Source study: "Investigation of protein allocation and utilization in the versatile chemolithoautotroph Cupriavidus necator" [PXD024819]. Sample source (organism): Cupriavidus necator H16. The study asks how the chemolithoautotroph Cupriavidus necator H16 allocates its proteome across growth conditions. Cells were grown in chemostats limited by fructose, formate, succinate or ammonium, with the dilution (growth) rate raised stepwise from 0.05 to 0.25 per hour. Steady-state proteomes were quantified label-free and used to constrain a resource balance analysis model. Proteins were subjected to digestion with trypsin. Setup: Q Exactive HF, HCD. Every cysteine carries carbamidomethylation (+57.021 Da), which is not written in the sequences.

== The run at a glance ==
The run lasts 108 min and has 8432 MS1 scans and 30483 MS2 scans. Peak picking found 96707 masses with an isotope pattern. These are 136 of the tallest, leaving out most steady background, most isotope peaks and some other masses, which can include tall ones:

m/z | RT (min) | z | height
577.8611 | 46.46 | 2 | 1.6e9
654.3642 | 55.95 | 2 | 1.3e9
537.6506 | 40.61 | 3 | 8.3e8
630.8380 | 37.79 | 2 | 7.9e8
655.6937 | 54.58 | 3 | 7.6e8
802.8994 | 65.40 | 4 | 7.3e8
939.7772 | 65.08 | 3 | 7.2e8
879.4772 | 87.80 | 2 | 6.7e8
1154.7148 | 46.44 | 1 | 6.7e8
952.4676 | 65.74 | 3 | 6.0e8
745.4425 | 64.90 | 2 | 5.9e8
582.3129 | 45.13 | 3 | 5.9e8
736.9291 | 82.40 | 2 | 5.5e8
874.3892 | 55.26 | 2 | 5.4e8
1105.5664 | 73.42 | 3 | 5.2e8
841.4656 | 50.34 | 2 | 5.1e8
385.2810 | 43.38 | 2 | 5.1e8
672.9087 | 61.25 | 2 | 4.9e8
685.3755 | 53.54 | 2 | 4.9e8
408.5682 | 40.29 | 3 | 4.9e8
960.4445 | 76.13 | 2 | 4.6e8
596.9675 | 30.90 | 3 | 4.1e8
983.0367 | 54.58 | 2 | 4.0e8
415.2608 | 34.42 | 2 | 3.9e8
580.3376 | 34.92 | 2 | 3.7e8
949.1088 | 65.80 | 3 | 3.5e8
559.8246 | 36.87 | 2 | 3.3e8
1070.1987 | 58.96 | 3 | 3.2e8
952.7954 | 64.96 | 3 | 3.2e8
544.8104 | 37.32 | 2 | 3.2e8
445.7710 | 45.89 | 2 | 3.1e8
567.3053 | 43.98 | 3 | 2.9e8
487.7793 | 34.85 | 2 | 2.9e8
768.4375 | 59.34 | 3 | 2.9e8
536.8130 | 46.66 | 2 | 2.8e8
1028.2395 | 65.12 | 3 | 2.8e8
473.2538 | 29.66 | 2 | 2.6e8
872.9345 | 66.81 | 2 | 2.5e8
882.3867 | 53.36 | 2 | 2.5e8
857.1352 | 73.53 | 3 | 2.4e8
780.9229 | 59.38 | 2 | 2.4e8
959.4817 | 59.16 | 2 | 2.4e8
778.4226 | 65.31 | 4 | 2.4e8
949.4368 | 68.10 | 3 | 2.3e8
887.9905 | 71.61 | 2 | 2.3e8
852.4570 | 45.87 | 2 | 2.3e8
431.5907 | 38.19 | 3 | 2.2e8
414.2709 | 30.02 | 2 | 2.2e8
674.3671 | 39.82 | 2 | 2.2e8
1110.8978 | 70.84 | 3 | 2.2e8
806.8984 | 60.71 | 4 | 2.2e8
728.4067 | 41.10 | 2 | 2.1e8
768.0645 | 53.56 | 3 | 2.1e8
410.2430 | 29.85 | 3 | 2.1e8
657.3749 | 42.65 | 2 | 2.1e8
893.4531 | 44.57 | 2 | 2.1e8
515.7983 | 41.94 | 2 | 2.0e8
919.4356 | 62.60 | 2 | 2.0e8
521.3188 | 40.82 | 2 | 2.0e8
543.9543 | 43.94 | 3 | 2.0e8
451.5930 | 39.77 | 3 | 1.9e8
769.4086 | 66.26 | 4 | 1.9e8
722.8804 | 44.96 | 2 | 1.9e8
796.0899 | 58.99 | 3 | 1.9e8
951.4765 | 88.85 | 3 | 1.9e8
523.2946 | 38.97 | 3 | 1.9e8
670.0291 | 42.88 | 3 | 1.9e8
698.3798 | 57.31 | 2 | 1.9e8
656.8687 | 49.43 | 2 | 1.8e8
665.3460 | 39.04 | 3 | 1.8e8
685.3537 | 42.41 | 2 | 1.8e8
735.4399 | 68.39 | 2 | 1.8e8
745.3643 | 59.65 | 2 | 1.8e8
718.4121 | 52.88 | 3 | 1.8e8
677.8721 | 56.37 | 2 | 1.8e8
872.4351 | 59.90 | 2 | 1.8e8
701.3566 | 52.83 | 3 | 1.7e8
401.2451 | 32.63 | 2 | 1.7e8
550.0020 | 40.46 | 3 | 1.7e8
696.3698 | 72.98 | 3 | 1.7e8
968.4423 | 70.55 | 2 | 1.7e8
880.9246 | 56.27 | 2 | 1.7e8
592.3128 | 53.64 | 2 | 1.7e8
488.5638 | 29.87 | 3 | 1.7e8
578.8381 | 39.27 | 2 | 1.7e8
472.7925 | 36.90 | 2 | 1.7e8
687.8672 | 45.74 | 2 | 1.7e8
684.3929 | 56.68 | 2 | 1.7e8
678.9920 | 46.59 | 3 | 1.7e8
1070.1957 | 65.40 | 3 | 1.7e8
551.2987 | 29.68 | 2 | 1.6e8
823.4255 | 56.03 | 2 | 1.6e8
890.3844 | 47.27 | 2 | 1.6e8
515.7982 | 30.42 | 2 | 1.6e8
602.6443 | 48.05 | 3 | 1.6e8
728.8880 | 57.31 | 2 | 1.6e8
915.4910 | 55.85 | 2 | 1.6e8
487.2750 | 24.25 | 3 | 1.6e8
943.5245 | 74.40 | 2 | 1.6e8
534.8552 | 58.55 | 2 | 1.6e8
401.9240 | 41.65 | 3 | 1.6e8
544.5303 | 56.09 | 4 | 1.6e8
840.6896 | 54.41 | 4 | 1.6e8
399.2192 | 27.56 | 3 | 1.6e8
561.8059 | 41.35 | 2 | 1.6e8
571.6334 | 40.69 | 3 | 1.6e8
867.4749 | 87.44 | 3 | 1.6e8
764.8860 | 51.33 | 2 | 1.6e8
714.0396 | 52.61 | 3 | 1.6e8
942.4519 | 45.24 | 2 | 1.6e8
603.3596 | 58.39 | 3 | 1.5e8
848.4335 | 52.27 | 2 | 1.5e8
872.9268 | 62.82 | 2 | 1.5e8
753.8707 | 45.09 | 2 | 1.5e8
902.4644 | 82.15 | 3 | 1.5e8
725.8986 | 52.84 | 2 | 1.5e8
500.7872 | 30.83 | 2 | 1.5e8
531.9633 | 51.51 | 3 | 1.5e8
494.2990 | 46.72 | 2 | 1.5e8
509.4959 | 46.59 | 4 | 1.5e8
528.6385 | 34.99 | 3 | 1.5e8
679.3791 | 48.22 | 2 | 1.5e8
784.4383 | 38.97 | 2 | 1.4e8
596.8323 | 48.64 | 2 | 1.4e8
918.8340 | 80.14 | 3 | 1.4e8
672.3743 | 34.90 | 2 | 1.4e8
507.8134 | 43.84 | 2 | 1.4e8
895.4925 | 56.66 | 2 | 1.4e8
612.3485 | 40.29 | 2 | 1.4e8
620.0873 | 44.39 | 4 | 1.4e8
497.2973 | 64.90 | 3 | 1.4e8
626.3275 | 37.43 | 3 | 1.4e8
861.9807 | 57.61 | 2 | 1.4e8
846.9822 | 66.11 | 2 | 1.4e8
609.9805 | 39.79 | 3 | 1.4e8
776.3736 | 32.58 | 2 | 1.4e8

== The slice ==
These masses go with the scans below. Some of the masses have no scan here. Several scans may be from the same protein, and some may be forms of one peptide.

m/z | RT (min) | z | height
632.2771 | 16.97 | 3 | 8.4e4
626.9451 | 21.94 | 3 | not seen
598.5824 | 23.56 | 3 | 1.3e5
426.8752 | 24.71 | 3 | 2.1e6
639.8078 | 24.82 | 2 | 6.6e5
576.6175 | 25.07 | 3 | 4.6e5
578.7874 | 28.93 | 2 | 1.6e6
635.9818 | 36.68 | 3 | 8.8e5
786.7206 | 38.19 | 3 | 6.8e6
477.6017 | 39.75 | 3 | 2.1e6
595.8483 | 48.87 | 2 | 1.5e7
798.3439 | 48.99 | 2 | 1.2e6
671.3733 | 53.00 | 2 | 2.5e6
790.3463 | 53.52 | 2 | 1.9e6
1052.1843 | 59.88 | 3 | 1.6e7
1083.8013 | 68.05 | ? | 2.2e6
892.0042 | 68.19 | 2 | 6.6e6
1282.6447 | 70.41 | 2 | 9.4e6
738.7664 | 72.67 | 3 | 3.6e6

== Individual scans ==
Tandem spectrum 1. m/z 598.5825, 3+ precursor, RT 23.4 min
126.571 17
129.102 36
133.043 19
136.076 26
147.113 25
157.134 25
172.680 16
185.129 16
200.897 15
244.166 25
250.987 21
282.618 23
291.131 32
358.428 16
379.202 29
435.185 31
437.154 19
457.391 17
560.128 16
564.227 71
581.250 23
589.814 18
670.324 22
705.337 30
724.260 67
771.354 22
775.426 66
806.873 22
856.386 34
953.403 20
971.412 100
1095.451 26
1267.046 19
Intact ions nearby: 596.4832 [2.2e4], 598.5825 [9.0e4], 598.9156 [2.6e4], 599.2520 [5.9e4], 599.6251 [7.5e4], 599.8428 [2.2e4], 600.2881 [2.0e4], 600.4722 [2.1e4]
Explained peaks:
971.41	y8
564.23	b4
724.26	b5
129.10	y1-18
856.39	y7
435.19	b3
379.20	y3
136.08	immonium Y
147.11	y1
282.62	b4(2+)
670.32	y5
953.40	y8-18
133.04	immonium C(cam)
Ranked matches:
1. RM(ox)MECVDGEYQTMK (confidence 0.55)
2. RMM(ox)ECVDGEYQTMK (confidence 0.45)
The peaks do not settle the modification site.
Protein: Pyruvate dehydrogenase E1 component (pdhA, Q59097)

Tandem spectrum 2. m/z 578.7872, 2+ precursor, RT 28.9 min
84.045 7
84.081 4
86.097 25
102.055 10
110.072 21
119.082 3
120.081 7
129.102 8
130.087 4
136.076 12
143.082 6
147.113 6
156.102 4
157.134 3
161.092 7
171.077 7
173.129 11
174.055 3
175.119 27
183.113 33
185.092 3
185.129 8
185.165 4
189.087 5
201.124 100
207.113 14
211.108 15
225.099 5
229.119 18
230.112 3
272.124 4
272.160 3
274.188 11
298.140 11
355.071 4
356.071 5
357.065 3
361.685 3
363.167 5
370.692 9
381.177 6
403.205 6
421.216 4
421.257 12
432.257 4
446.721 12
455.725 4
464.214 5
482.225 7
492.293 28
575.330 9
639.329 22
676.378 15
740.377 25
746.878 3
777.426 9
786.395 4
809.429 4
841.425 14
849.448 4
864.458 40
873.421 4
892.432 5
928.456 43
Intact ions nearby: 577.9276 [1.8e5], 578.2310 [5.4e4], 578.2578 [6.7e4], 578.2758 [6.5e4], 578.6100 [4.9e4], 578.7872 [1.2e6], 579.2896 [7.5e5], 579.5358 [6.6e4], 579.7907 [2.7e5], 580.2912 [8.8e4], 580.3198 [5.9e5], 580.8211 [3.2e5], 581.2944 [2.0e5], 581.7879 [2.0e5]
Explained peaks:
201.12	a2
928.46	y8
864.46	y8-64
492.29	y4
175.12	y1
740.38	y6
639.33	y5
229.12	b2
211.11	b2-18
676.38	y6-64
841.43	y7
421.26	y3
274.19	y2
298.14	b3-18
102.06	a1
777.43	y7-64
575.33	y5-64
370.69	y6(2+)
120.08	immonium F
171.08	int ST-18
84.05	immonium E-18
161.09	int ST-28
189.09	int ST
421.22	y7(2+)
455.73	y8-18(2+)
361.69	y6-18(2+)
Ranked matches:
1. EVSTTM(ox)AFVR (confidence 0.99)
Protein: Pyruvate dehydrogenase E1 component (pdhA, Q59097)

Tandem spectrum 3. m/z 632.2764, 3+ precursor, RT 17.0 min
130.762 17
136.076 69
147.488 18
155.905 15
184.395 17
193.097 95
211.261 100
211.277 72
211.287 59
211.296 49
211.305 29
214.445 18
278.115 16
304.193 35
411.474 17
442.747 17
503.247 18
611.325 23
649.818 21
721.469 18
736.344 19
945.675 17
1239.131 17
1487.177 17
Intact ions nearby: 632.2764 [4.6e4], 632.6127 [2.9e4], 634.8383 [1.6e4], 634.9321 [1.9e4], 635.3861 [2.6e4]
Explained peaks:
193.10	a2
136.08	immonium Y
611.33	y5
649.82	y12(2+)
278.12	b3
Ranked matches:
1. GYGM(ox)GDAGQAM(ox)NVAHQQK (confidence 0.60)
Protein: Pyruvate dehydrogenase E1 component (pdhA, Q59097), if the peptide is right

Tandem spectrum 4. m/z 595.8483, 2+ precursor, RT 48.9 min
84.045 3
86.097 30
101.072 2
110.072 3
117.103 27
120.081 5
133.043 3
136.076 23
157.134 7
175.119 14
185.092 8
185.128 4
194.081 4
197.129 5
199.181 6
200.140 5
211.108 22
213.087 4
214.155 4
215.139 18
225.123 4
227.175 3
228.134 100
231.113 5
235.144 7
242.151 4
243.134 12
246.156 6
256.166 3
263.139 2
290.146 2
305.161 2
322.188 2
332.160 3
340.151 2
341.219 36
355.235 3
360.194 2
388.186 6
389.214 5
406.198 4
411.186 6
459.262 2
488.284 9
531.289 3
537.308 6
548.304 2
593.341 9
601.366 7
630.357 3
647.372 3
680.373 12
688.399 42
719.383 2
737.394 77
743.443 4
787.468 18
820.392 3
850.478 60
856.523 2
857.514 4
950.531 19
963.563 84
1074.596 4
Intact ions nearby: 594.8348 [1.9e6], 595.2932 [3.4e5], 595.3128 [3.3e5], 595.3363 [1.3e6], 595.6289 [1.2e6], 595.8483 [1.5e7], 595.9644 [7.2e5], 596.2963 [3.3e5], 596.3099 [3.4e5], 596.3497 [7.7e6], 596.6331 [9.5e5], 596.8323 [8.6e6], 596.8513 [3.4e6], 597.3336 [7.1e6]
Explained peaks:
228.13	b2
963.56	y9
737.39	y7
850.48	y8
341.22	b3
86.10	immonium L/I
211.11	b2-17
215.14	int TI
175.12	y1
680.37	y6
593.34	y5
537.31	y10-18(2+)
199.18	int LL-28
120.08	immonium F
200.14	a2
197.13	int TI-18
214.16	int QL-28
1074.60	y10-17
242.15	int QL
227.18	int LL
84.05	immonium Q-17
355.24	int QLL
719.38	y7-18
360.19	y7-18(2+)
101.07	immonium Q
322.19	y2
305.16	y2-17
Ranked matches:
1. VQLLGSGTIFR (confidence 0.99)
Protein: Pyruvate dehydrogenase E1 component (pdhA, Q59097)
Further peaks fit a co-eluting peptide: ELYVSLVVDR, charge 2, m/z 596.83; its peaks: b2 243.13, y2 290.15, y3 389.21, b3 406.20, y4 488.28, y5 601.37, y6 688.40, y7 787.47, y8 950.53

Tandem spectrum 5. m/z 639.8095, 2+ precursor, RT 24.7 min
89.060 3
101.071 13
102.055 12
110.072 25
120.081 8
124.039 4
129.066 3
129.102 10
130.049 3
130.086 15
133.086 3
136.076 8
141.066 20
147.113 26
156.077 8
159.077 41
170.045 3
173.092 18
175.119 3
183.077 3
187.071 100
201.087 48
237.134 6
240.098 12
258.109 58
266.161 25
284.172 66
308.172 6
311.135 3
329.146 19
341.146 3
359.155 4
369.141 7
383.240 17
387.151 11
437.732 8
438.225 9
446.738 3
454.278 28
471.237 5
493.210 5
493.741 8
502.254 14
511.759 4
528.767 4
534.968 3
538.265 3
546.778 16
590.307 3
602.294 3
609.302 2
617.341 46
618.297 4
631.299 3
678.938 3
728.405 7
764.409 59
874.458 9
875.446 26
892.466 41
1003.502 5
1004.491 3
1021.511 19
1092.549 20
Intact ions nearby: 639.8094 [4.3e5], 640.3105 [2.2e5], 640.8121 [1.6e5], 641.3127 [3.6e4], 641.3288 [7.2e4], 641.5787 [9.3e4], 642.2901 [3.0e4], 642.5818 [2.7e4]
Explained peaks:
187.07	b2
284.17	y2
764.41	y6
258.11	b3
201.09	int EA
617.34	y5
159.08	a2
892.47	y7
454.28	y4
875.45	y7-17
147.11	y1
110.07	immonium H
266.16	y2-18
1092.55	y9
329.15	int AEQ
1021.51	y8
173.09	int EA-28
383.24	y3
546.78	y9(2+)
130.09	y1-17
502.25	y8-18(2+)
101.07	immonium Q
240.10	b3-18
102.06	immonium E
387.15	b4
129.10	y1-18
438.23	y7-17(2+)
136.08	immonium Y
120.08	immonium F
369.14	b4-18
308.17	int AVH
237.13	int VH
471.24	int YAVH
1003.50	y8-18
359.16	a4
446.74	y7(2+)
631.30	precursor-17(2+)
602.29	y10-18(2+)
311.14	int AEQ-18
183.08	int EA-18
538.27	y9-17(2+)
1004.49	y8-17
Ranked matches:
1. GEAEQFYAVHK (confidence 0.99)
Protein: Nucleoside diphosphate kinase (ndk, Q0K958)

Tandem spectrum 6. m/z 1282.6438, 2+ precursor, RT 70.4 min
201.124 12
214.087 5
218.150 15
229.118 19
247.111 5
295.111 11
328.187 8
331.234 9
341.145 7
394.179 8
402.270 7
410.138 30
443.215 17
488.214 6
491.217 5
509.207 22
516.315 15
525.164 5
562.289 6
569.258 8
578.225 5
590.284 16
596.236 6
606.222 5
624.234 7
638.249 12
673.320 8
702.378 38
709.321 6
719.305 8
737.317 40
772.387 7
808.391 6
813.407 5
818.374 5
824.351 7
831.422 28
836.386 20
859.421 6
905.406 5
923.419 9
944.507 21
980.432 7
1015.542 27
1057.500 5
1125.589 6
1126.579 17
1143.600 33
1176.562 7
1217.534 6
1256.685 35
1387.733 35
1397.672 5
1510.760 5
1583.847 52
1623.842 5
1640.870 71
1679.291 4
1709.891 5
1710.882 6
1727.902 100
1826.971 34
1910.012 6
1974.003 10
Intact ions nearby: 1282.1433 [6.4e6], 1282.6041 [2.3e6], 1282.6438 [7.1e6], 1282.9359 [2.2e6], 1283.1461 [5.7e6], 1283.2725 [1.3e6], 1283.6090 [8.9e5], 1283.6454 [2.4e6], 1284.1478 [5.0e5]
Explained peaks:
1727.90	y17
1640.87	y16
1583.85	y15
737.32	b6
702.38	y7
1387.73	y13
1256.69	y12
1826.97	y18
1143.60	y11
410.14	int DFM(ox)
831.42	y8
1015.54	y10
509.21	int VDFM(ox)
944.51	y9
836.39	b7
229.12	b2
443.22	b4
1126.58	y11-17
590.28	b5
516.32	y5
218.15	y2
201.12	a2
295.11	int FM(ox)
1974.00	y19
331.23	y3
923.42	b8
673.32	b6-64
394.18	int FM(ox)V
328.19	b3
719.31	b6-18
772.39	b7-64
1176.56	b11
402.27	y4
980.43	b9
1710.88	y17-17
1125.59	y11-18
808.39	a7
1910.01	y19-64
859.42	b8-64
709.32	a6
562.29	a5
1709.89	y17-18
818.37	b7-18
247.11	int M(ox)V
905.41	b8-18
1623.84	y16-17
813.41	y8-18
Ranked matches:
1. DLVDFM(ox)VSGPVMIQALEGENAIAK via the M+1 peak (confidence 0.99)
Protein: Nucleoside diphosphate kinase (ndk, Q0K958)

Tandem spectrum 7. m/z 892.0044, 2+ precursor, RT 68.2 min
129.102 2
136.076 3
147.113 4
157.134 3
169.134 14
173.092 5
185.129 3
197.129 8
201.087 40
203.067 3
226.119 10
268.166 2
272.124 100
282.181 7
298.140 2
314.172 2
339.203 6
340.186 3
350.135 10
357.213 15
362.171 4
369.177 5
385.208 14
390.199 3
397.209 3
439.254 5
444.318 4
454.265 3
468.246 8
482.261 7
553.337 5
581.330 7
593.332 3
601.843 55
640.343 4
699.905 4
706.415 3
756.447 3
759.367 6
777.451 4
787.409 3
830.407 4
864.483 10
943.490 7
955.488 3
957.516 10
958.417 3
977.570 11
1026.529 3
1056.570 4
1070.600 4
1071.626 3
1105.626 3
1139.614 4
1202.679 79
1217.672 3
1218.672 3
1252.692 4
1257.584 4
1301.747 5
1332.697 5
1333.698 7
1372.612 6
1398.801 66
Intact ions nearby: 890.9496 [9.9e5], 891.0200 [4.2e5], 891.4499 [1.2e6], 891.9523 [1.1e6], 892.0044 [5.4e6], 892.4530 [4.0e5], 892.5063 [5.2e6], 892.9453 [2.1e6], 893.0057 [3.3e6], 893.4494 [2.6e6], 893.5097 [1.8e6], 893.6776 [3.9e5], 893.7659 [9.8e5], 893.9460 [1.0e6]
Explained peaks:
272.12	b3
1202.68	y11
1398.80	y13
601.84	y11(2+)
201.09	b2
357.21	a4
385.21	b4
169.13	int PV-28
977.57	y9
226.12	int PQ
864.48	y8
197.13	int PV
482.26	b5
282.18	int ALP
581.33	b6
339.20	int PQL
1301.75	y12
173.09	a2
553.34	a6
444.32	y4
699.91	y13(2+)
777.45	y7
147.11	y1
756.45	y14(2+)
157.13	int AL-28
593.33	y11-17(2+)
706.42	y6
1105.63	y10
185.13	int AL
454.27	a5
314.17	int EAL
129.10	y1-18
Ranked matches:
1. AEALPVPQLSAFDALLK (confidence 0.99)
Protein: Pyruvate dehydrogenase E1 component (pdhA, Q59097)

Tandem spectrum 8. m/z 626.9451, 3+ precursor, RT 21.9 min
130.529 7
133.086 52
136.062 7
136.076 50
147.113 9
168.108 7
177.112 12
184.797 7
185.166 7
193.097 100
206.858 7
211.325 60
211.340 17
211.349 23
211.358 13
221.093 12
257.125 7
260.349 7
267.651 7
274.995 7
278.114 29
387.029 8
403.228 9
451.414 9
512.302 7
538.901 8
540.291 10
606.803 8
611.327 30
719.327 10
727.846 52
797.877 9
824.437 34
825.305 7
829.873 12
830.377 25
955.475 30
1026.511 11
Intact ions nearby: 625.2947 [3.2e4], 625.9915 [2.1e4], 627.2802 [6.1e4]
Explained peaks:
193.10	a2
727.85	y14(2+)
136.08	immonium Y
824.44	y7
955.48	y8
611.33	y5
278.11	b3
221.09	b2
829.87	y16(2+)
1026.51	y9
540.29	y4
719.33	y14-17(2+)
403.23	y3
147.11	y1
797.88	y16-64(2+)
257.13	int QQ
Ranked matches:
1. GYGM(ox)GDAGQAMNVAHQQK (confidence 0.99)
Protein: Pyruvate dehydrogenase E1 component (pdhA, Q59097)

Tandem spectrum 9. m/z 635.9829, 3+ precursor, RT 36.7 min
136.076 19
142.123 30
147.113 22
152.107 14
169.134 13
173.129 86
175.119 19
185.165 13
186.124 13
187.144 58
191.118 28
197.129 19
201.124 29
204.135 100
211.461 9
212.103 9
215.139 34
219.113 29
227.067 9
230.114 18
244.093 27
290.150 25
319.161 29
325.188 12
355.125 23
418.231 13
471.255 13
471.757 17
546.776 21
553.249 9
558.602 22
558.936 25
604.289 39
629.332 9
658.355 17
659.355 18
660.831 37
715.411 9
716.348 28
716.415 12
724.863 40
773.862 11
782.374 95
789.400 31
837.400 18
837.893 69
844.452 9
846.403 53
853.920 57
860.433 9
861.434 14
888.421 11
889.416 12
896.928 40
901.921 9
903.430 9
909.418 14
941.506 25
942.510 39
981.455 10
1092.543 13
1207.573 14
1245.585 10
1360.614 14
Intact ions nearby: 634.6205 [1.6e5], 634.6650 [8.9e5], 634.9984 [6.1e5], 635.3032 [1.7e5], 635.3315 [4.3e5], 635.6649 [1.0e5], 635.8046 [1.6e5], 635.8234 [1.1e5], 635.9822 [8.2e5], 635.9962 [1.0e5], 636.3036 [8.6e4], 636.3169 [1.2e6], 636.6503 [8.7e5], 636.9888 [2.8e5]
Explained peaks:
204.14	y2
782.37	y13(2+)
837.89	y14-17(2+)
187.14	a2
846.40	y14(2+)
724.86	y12(2+)
896.93	y15(2+)
604.29	y10(2+)
660.83	y11(2+)
215.14	b2
319.16	y3
716.35	y12-17(2+)
244.09	int QD
147.11	y1
546.78	y9(2+)
197.13	b2-18
230.11	int TQ
837.40	y14-18(2+)
1207.57	y10
418.23	y4
186.12	y2-18
1092.54	y9
325.19	b3-18
773.86	y13-17(2+)
888.42	y15-17(2+)
212.10	int TQ-18
Ranked matches:
1. LTQDQLDNFRQEVDGK (confidence 0.99)
Protein: Pyruvate dehydrogenase E1 component (pdhA, Q59097)

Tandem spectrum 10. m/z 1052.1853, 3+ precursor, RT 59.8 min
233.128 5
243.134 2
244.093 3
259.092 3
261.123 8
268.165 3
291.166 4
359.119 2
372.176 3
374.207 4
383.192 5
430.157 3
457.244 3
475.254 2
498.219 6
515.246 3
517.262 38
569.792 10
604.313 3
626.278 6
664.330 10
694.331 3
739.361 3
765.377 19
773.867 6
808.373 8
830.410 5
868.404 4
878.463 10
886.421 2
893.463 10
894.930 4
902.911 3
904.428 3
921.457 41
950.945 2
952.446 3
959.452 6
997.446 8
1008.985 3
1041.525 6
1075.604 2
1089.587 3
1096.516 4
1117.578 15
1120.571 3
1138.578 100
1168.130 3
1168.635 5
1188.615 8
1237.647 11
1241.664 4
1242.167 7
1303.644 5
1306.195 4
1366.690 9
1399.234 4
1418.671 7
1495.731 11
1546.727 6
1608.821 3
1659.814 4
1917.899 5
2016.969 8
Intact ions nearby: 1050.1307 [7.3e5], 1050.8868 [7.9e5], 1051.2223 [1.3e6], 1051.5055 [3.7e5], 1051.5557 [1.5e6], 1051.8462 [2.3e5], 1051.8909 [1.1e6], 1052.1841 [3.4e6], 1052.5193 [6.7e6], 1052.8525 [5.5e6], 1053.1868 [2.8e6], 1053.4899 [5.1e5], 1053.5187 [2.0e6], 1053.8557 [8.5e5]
Explained peaks:
1138.58	y10
921.46	b7
517.26	y5
765.38	y7
1117.58	b9
1495.73	y13
1237.65	y11
893.46	a7
664.33	y6
569.79	y10(2+)
878.46	y8
1366.69	y12
2016.97	b17
808.37	b6
261.12	int PY
1188.62	b10
1418.67	b12
1041.53	y9
626.28	int PVADDQ
1546.73	b13
498.22	int PVADD
959.45	b16(2+)
773.87	b13(2+)
1303.64	b11
830.41	b14(2+)
383.19	y7(2+)
1917.90	b16
233.13	int PY-28
894.93	b15(2+)
291.17	y3
374.21	int PYI
1659.81	b14
739.36	y13-18(2+)
268.17	int PVA
1608.82	y14
904.43	b7-17
372.18	int LEE
1089.59	a9
259.09	int EE
244.09	int DQ
1008.99	b17(2+)
694.33	b5
430.16	int ADDQ
1120.57	y10-18
359.12	int DDQ
886.42	b15-17(2+)
950.95	b16-17(2+)
243.13	int LE
475.25	int PYIT
Ranked matches:
1. FRDQFNLPVADDQLEEVPYITFPEGSK (confidence 0.50)
2. FRDQFNIPVADDQLEEVPYITFPEGSK (confidence 0.50)
Mass alone cannot separate the I and L versions.
Protein: Pyruvate dehydrogenase E1 component (pdhA, Q59097)

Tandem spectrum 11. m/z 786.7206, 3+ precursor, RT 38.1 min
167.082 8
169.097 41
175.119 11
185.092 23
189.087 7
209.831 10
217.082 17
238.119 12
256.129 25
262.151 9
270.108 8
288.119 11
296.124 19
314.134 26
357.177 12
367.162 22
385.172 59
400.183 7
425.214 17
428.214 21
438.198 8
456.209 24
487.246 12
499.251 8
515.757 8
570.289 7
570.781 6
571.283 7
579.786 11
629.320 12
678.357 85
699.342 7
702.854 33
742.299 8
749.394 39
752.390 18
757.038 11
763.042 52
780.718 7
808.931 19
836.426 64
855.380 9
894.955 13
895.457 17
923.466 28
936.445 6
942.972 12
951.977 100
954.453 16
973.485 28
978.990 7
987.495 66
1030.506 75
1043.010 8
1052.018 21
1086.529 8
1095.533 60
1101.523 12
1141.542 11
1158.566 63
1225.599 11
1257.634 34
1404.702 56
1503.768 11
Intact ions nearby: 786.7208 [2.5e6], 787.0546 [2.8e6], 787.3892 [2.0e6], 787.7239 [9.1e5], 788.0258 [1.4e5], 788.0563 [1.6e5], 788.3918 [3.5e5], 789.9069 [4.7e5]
Explained peaks:
951.98	y19(2+)
678.36	y6
1030.51	y10
987.50	y20(2+)
836.43	y8
1158.57	y11
1095.53	y22(2+)
385.17	b4
1404.70	y13
763.04	y23(3+)
169.10	b2
749.39	y7
1257.63	y12
702.85	y13(2+)
973.49	y9
923.47	y18(2+)
314.13	int PSE
256.13	b3
456.21	b5
185.09	int PS
367.16	b4-18
428.21	a5
1052.02	y21(2+)
808.93	y15(2+)
296.12	int PSE-18
752.39	y14(2+)
425.21	y3
217.08	int SE
895.46	y17(2+) isotope
954.45	b11
894.96	y17(2+)
357.18	a4
629.32	y12(2+)
238.12	b3-18
1101.52	b12
942.97	y19-18(2+)
487.25	y9(2+)
1503.77	y14
579.79	y11(2+)
175.12	y1
1141.54	y11-17
288.12	int SEA
262.15	y2
855.38	b10
1043.01	y21-18(2+)
270.11	int SEA-18
438.20	b5-18
742.30	b9
167.08	int PS-18
515.76	y10(2+)
1086.53	y22-18(2+)
571.28	y11-18(2+) isotope
189.09	int SE-28
978.99	y20-17(2+)
780.72	precursor-18(3+)
936.45	b11-18
570.78	y11-18(2+)
Ranked matches:
1. APSEAGGGDLVFVQGHSAPGVYSR (confidence 0.99)
Protein: Pyruvate dehydrogenase E1 component (pdhA, Q59097)

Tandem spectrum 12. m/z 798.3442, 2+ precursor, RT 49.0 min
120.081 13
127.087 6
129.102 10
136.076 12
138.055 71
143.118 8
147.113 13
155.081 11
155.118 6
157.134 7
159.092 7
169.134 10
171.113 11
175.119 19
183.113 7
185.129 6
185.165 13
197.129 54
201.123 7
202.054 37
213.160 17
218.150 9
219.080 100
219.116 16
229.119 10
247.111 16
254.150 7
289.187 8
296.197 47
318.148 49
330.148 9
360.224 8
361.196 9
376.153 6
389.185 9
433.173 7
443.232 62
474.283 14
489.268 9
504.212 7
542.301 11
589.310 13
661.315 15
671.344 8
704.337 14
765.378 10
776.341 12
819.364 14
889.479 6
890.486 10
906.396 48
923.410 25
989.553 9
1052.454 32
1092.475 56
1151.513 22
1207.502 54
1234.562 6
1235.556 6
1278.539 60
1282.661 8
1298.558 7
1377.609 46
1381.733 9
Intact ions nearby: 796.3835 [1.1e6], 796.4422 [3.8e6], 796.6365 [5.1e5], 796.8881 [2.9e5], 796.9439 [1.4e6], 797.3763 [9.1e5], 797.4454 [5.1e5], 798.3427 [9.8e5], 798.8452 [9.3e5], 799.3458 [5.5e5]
Explained peaks:
219.08	b2
1278.54	y10
1092.48	y8
1207.50	y9
318.15	b3
906.40	y7
1377.61	y11
175.12	y1
219.12	int M(ox)V-28
247.11	int M(ox)V
819.36	y6
474.28	y3
704.34	y5
589.31	y4
171.11	int VA
155.08	b2-64
229.12	int DI
361.20	y2
389.19	b4
143.12	int VA-28
504.21	b5
159.09	immonium W
254.15	b3-64
201.12	int DI-28
433.17	int M(ox)VAD
Ranked matches:
1. AM(ox)VADWSDDDIWR (confidence 0.99)
Protein: Pyruvate dehydrogenase E1 component (pdhA, Q59097)

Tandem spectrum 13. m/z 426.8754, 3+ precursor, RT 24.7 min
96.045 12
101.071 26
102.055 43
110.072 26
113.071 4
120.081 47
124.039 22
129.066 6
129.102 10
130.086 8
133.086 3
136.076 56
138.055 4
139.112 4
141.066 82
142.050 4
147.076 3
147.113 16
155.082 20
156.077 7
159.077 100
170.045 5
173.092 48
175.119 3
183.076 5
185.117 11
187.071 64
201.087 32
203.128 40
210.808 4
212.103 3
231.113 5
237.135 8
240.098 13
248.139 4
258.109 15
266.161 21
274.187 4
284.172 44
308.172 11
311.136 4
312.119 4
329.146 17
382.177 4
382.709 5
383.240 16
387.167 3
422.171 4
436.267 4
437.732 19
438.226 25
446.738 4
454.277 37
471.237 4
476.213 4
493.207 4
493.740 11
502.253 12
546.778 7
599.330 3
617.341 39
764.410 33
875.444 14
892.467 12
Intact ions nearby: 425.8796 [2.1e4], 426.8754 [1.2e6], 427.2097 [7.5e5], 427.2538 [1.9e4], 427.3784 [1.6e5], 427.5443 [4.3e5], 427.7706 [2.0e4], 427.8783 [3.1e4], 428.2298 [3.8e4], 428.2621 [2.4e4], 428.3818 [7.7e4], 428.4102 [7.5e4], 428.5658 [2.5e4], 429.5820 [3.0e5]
Same neutral mass as scan 5, in a different charge state and at about the same time. Recurring here: that scan's y2, y3, y4, y5, y6, y7, y7(2+) and y9(2+).
Explained peaks:
159.08	a2
187.07	b2
136.08	immonium Y
173.09	int EA-28
120.08	immonium F
284.17	y2
102.06	immonium E
617.34	y5
454.28	y4
764.41	y6
201.09	int EA
101.07	immonium Q
110.07	immonium H
438.23	y7-17(2+)
266.16	y2-18
329.15	int AEQ
147.11	y1
383.24	y3
258.11	b3
875.44	y7-17
240.10	b3-18
502.25	y8-18(2+)
892.47	y7
308.17	int AVH
129.10	y1-18
237.14	int VH
130.09	y1-17
546.78	y9(2+)
183.08	int EA-18
382.71	y6(2+)
436.27	y4-18
471.24	int YAVH
476.21	int AEQF
446.74	y7(2+)
311.14	int FY
382.18	int FYA
Ranked matches:
1. GEAEQFYAVHK (confidence 0.99)
Protein: Nucleoside diphosphate kinase (ndk, Q0K958)

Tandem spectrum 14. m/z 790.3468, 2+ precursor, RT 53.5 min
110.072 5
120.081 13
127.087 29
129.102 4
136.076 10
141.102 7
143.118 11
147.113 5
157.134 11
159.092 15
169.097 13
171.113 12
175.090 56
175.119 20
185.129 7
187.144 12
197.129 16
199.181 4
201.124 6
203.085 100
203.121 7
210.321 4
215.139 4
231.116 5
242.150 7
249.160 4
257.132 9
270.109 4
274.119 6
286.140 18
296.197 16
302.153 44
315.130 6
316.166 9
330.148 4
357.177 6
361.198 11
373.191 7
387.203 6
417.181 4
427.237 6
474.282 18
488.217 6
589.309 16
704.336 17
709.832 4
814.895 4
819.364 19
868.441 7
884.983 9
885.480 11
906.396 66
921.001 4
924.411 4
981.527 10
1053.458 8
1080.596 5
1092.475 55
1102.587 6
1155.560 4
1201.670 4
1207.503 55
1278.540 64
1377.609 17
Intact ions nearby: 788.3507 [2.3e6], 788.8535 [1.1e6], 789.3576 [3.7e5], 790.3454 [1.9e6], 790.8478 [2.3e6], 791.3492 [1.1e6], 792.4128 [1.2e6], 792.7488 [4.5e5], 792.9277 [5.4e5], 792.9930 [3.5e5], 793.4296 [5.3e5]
Compared with scan 12, the neutral mass is about 15.99 Da lighter. The peaks in common include scan 12's y4, y5, y6, y7, y8, y9, y10 and y11. Moved by the same mass: that scan's b2 to 203.09, b3 to 302.15, b4 to 373.19, b5 to 488.22.
Explained peaks:
203.09	b2
906.40	y7
1278.54	y10
175.09	a2
1207.50	y9
1092.48	y8
302.15	b3
175.12	y1
819.36	y6
474.28	y3
286.14	int VAD
1377.61	y11
704.34	y5
589.31	y4
159.09	immonium W
171.11	int VA
143.12	int VA-28
361.20	y2
203.12	int MV-28
373.19	b4
274.12	int WS
488.22	b5
231.12	int MV
417.18	int MVAD
Ranked matches:
1. AMVADWSDDDIWR (confidence 0.99)
Protein: Pyruvate dehydrogenase E1 component (pdhA, Q59097)

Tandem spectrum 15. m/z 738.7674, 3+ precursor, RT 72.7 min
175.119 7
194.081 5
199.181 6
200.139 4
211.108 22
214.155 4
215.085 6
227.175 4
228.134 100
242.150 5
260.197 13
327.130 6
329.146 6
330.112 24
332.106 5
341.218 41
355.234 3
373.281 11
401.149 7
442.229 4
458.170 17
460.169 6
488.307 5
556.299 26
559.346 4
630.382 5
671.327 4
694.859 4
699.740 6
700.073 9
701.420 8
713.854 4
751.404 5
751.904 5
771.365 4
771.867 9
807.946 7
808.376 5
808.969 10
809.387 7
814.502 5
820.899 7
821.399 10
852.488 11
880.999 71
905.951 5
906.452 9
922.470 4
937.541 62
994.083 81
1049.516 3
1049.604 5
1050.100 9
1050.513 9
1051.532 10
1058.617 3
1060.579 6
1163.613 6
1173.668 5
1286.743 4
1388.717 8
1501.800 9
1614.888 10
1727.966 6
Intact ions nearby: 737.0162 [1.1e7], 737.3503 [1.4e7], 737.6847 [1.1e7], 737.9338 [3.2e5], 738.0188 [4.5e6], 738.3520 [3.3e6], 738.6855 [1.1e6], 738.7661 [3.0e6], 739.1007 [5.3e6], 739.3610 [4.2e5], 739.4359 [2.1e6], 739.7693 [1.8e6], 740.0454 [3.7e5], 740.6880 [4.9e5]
Explained peaks:
228.13	b2
994.08	y19(2+)
881.00	y17(2+)
937.54	y18(2+)
341.22	b3
211.11	b2-17
260.20	y2
852.49	y16(2+)
373.28	y3
808.97	y15(2+)
1050.10	y20-17(2+) isotope
701.42	y7
199.18	int LL-28
329.15	int AAAD
242.15	int QL
1049.60	y20-17(2+)
630.38	y6
814.50	y8
488.31	y4
200.14	a2
559.35	y5
227.18	int LL
214.16	int QL-28
355.23	int QLL
Ranked matches:
1. VQLLGSGTIFREVIAAADLLK (confidence 0.99)
Protein: Pyruvate dehydrogenase E1 component (pdhA, Q59097)

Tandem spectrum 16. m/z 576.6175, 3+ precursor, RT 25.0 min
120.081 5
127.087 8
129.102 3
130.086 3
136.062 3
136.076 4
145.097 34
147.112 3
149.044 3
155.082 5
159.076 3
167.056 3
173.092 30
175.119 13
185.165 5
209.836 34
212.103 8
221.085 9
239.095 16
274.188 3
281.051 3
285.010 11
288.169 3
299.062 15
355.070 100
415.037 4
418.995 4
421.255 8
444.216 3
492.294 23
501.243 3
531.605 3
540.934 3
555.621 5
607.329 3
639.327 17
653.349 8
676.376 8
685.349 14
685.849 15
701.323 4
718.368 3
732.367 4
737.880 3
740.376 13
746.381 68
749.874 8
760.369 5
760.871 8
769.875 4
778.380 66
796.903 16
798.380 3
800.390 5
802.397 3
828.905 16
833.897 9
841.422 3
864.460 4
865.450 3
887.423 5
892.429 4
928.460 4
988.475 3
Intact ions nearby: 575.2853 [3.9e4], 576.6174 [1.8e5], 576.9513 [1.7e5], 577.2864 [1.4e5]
Relative to scan 2, the neutral mass is about 571.27 Da heavier. Recurring here: scan 2's y1, y2, y3, y4, y5, y6, y7 and y8. Moved by the same mass: that scan's b2 to 800.39 (b8 here).
Explained peaks:
746.38	y14-64(2+)
778.38	y14(2+)
145.10	a2
173.09	b2
492.29	y4
639.33	y5
828.91	y15(2+)
796.90	y15-64(2+)
685.85	y12(2+) isotope
685.35	y12(2+)
740.38	y6
175.12	y1
749.87	y13(2+)
653.35	y12-64(2+)
421.26	y3
676.38	y6-64
212.10	b3-18
120.08	immonium F
887.42	b9
800.39	b8
155.08	b2-18
701.32	b7
769.88	y14-17(2+)
928.46	y8
864.46	y8-64
159.08	int TG
841.42	y7
274.19	y2
988.48	b10
444.22	b9(2+)
Ranked matches:
1. ATGEGREVSTTM(ox)AFVR (confidence 0.99)
Protein: Pyruvate dehydrogenase E1 component (pdhA, Q59097)

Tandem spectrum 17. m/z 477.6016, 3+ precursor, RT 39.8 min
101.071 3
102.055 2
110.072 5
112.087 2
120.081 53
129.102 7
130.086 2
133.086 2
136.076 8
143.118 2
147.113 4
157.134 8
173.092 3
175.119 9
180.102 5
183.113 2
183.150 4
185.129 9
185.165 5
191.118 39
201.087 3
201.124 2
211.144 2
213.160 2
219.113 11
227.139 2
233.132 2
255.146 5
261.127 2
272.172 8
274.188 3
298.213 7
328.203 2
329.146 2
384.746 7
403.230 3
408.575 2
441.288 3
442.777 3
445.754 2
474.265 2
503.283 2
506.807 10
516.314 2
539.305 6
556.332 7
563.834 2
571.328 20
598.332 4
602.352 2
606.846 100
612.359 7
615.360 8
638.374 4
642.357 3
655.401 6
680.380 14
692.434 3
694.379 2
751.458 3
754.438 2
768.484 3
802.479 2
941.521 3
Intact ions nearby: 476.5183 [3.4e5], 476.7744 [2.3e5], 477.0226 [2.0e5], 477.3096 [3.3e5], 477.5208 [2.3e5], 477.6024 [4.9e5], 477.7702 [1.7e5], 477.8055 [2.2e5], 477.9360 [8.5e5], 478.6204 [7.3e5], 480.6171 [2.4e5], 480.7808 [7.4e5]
Explained peaks:
606.85	y10(2+)
120.08	immonium F
191.12	a2
571.33	y9(2+)
680.38	y11(2+)
219.11	b2
506.81	y8(2+)
175.12	y1
272.17	y2
615.36	y5
255.15	y2-17
598.33	y5-17
201.09	int AE
442.78	y7(2+)
173.09	int AE-28
101.07	immonium Q
329.15	int AEQ
112.09	immonium R-17
102.06	immonium E
754.44	y6-17
Ranked matches:
1. AFAEQIRPFVPR (confidence 0.99)
Protein: Pyruvate dehydrogenase E1 component (pdhA, Q59097)

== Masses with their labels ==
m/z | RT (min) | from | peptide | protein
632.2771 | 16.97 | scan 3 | GYGM(ox)GDAGQAM(ox)NVAHQQK (uncertain) | pdhA, if the peptide is right
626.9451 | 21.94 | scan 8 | GYGM(ox)GDAGQAMNVAHQQK | pdhA
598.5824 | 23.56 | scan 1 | RM(ox)MECVDGEYQTMK (site uncertain) | pdhA
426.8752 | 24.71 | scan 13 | GEAEQFYAVHK | ndk
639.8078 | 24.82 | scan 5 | GEAEQFYAVHK | ndk
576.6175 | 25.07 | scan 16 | ATGEGREVSTTM(ox)AFVR | pdhA
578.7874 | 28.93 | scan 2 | EVSTTM(ox)AFVR | pdhA
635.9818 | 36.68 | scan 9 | LTQDQLDNFRQEVDGK | pdhA
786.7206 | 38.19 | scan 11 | APSEAGGGDLVFVQGHSAPGVYSR | pdhA
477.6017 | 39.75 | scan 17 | AFAEQIRPFVPR | pdhA
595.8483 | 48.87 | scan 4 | VQLLGSGTIFR | pdhA
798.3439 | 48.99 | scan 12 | AM(ox)VADWSDDDIWR | pdhA
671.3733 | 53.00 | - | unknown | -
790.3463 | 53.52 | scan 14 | AMVADWSDDDIWR | pdhA
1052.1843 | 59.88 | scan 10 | FRDQFNLPVADDQLEEVPYITFPEGSK (I or L uncertain) | pdhA
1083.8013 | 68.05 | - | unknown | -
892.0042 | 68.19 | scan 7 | AEALPVPQLSAFDALLK | pdhA
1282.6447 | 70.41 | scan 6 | DLVDFM(ox)VSGPVMIQALEGENAIAK via the M+1 peak | ndk
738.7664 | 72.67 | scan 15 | VQLLGSGTIFREVIAAADLLK | pdhA

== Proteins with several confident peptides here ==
- Scans 1, 2, 4, 7, 8, 9, 10, 11, 12, 14, 15, 16 and 17: 12 peptides of Pyruvate dehydrogenase E1 component (pdhA, Q59097). These scans cover residues 134-157, 164-179, 320-333, 352-364, 399-416, 426-452, 475-507, 734-754 and 816-827 of its 895 residues. Scan 3 may belong here too.
- Scans 5, 6 and 13: 2 peptides of Nucleoside diphosphate kinase (ndk, Q0K958). These scans cover residues 45-55 and 62-85 of its 141 residues.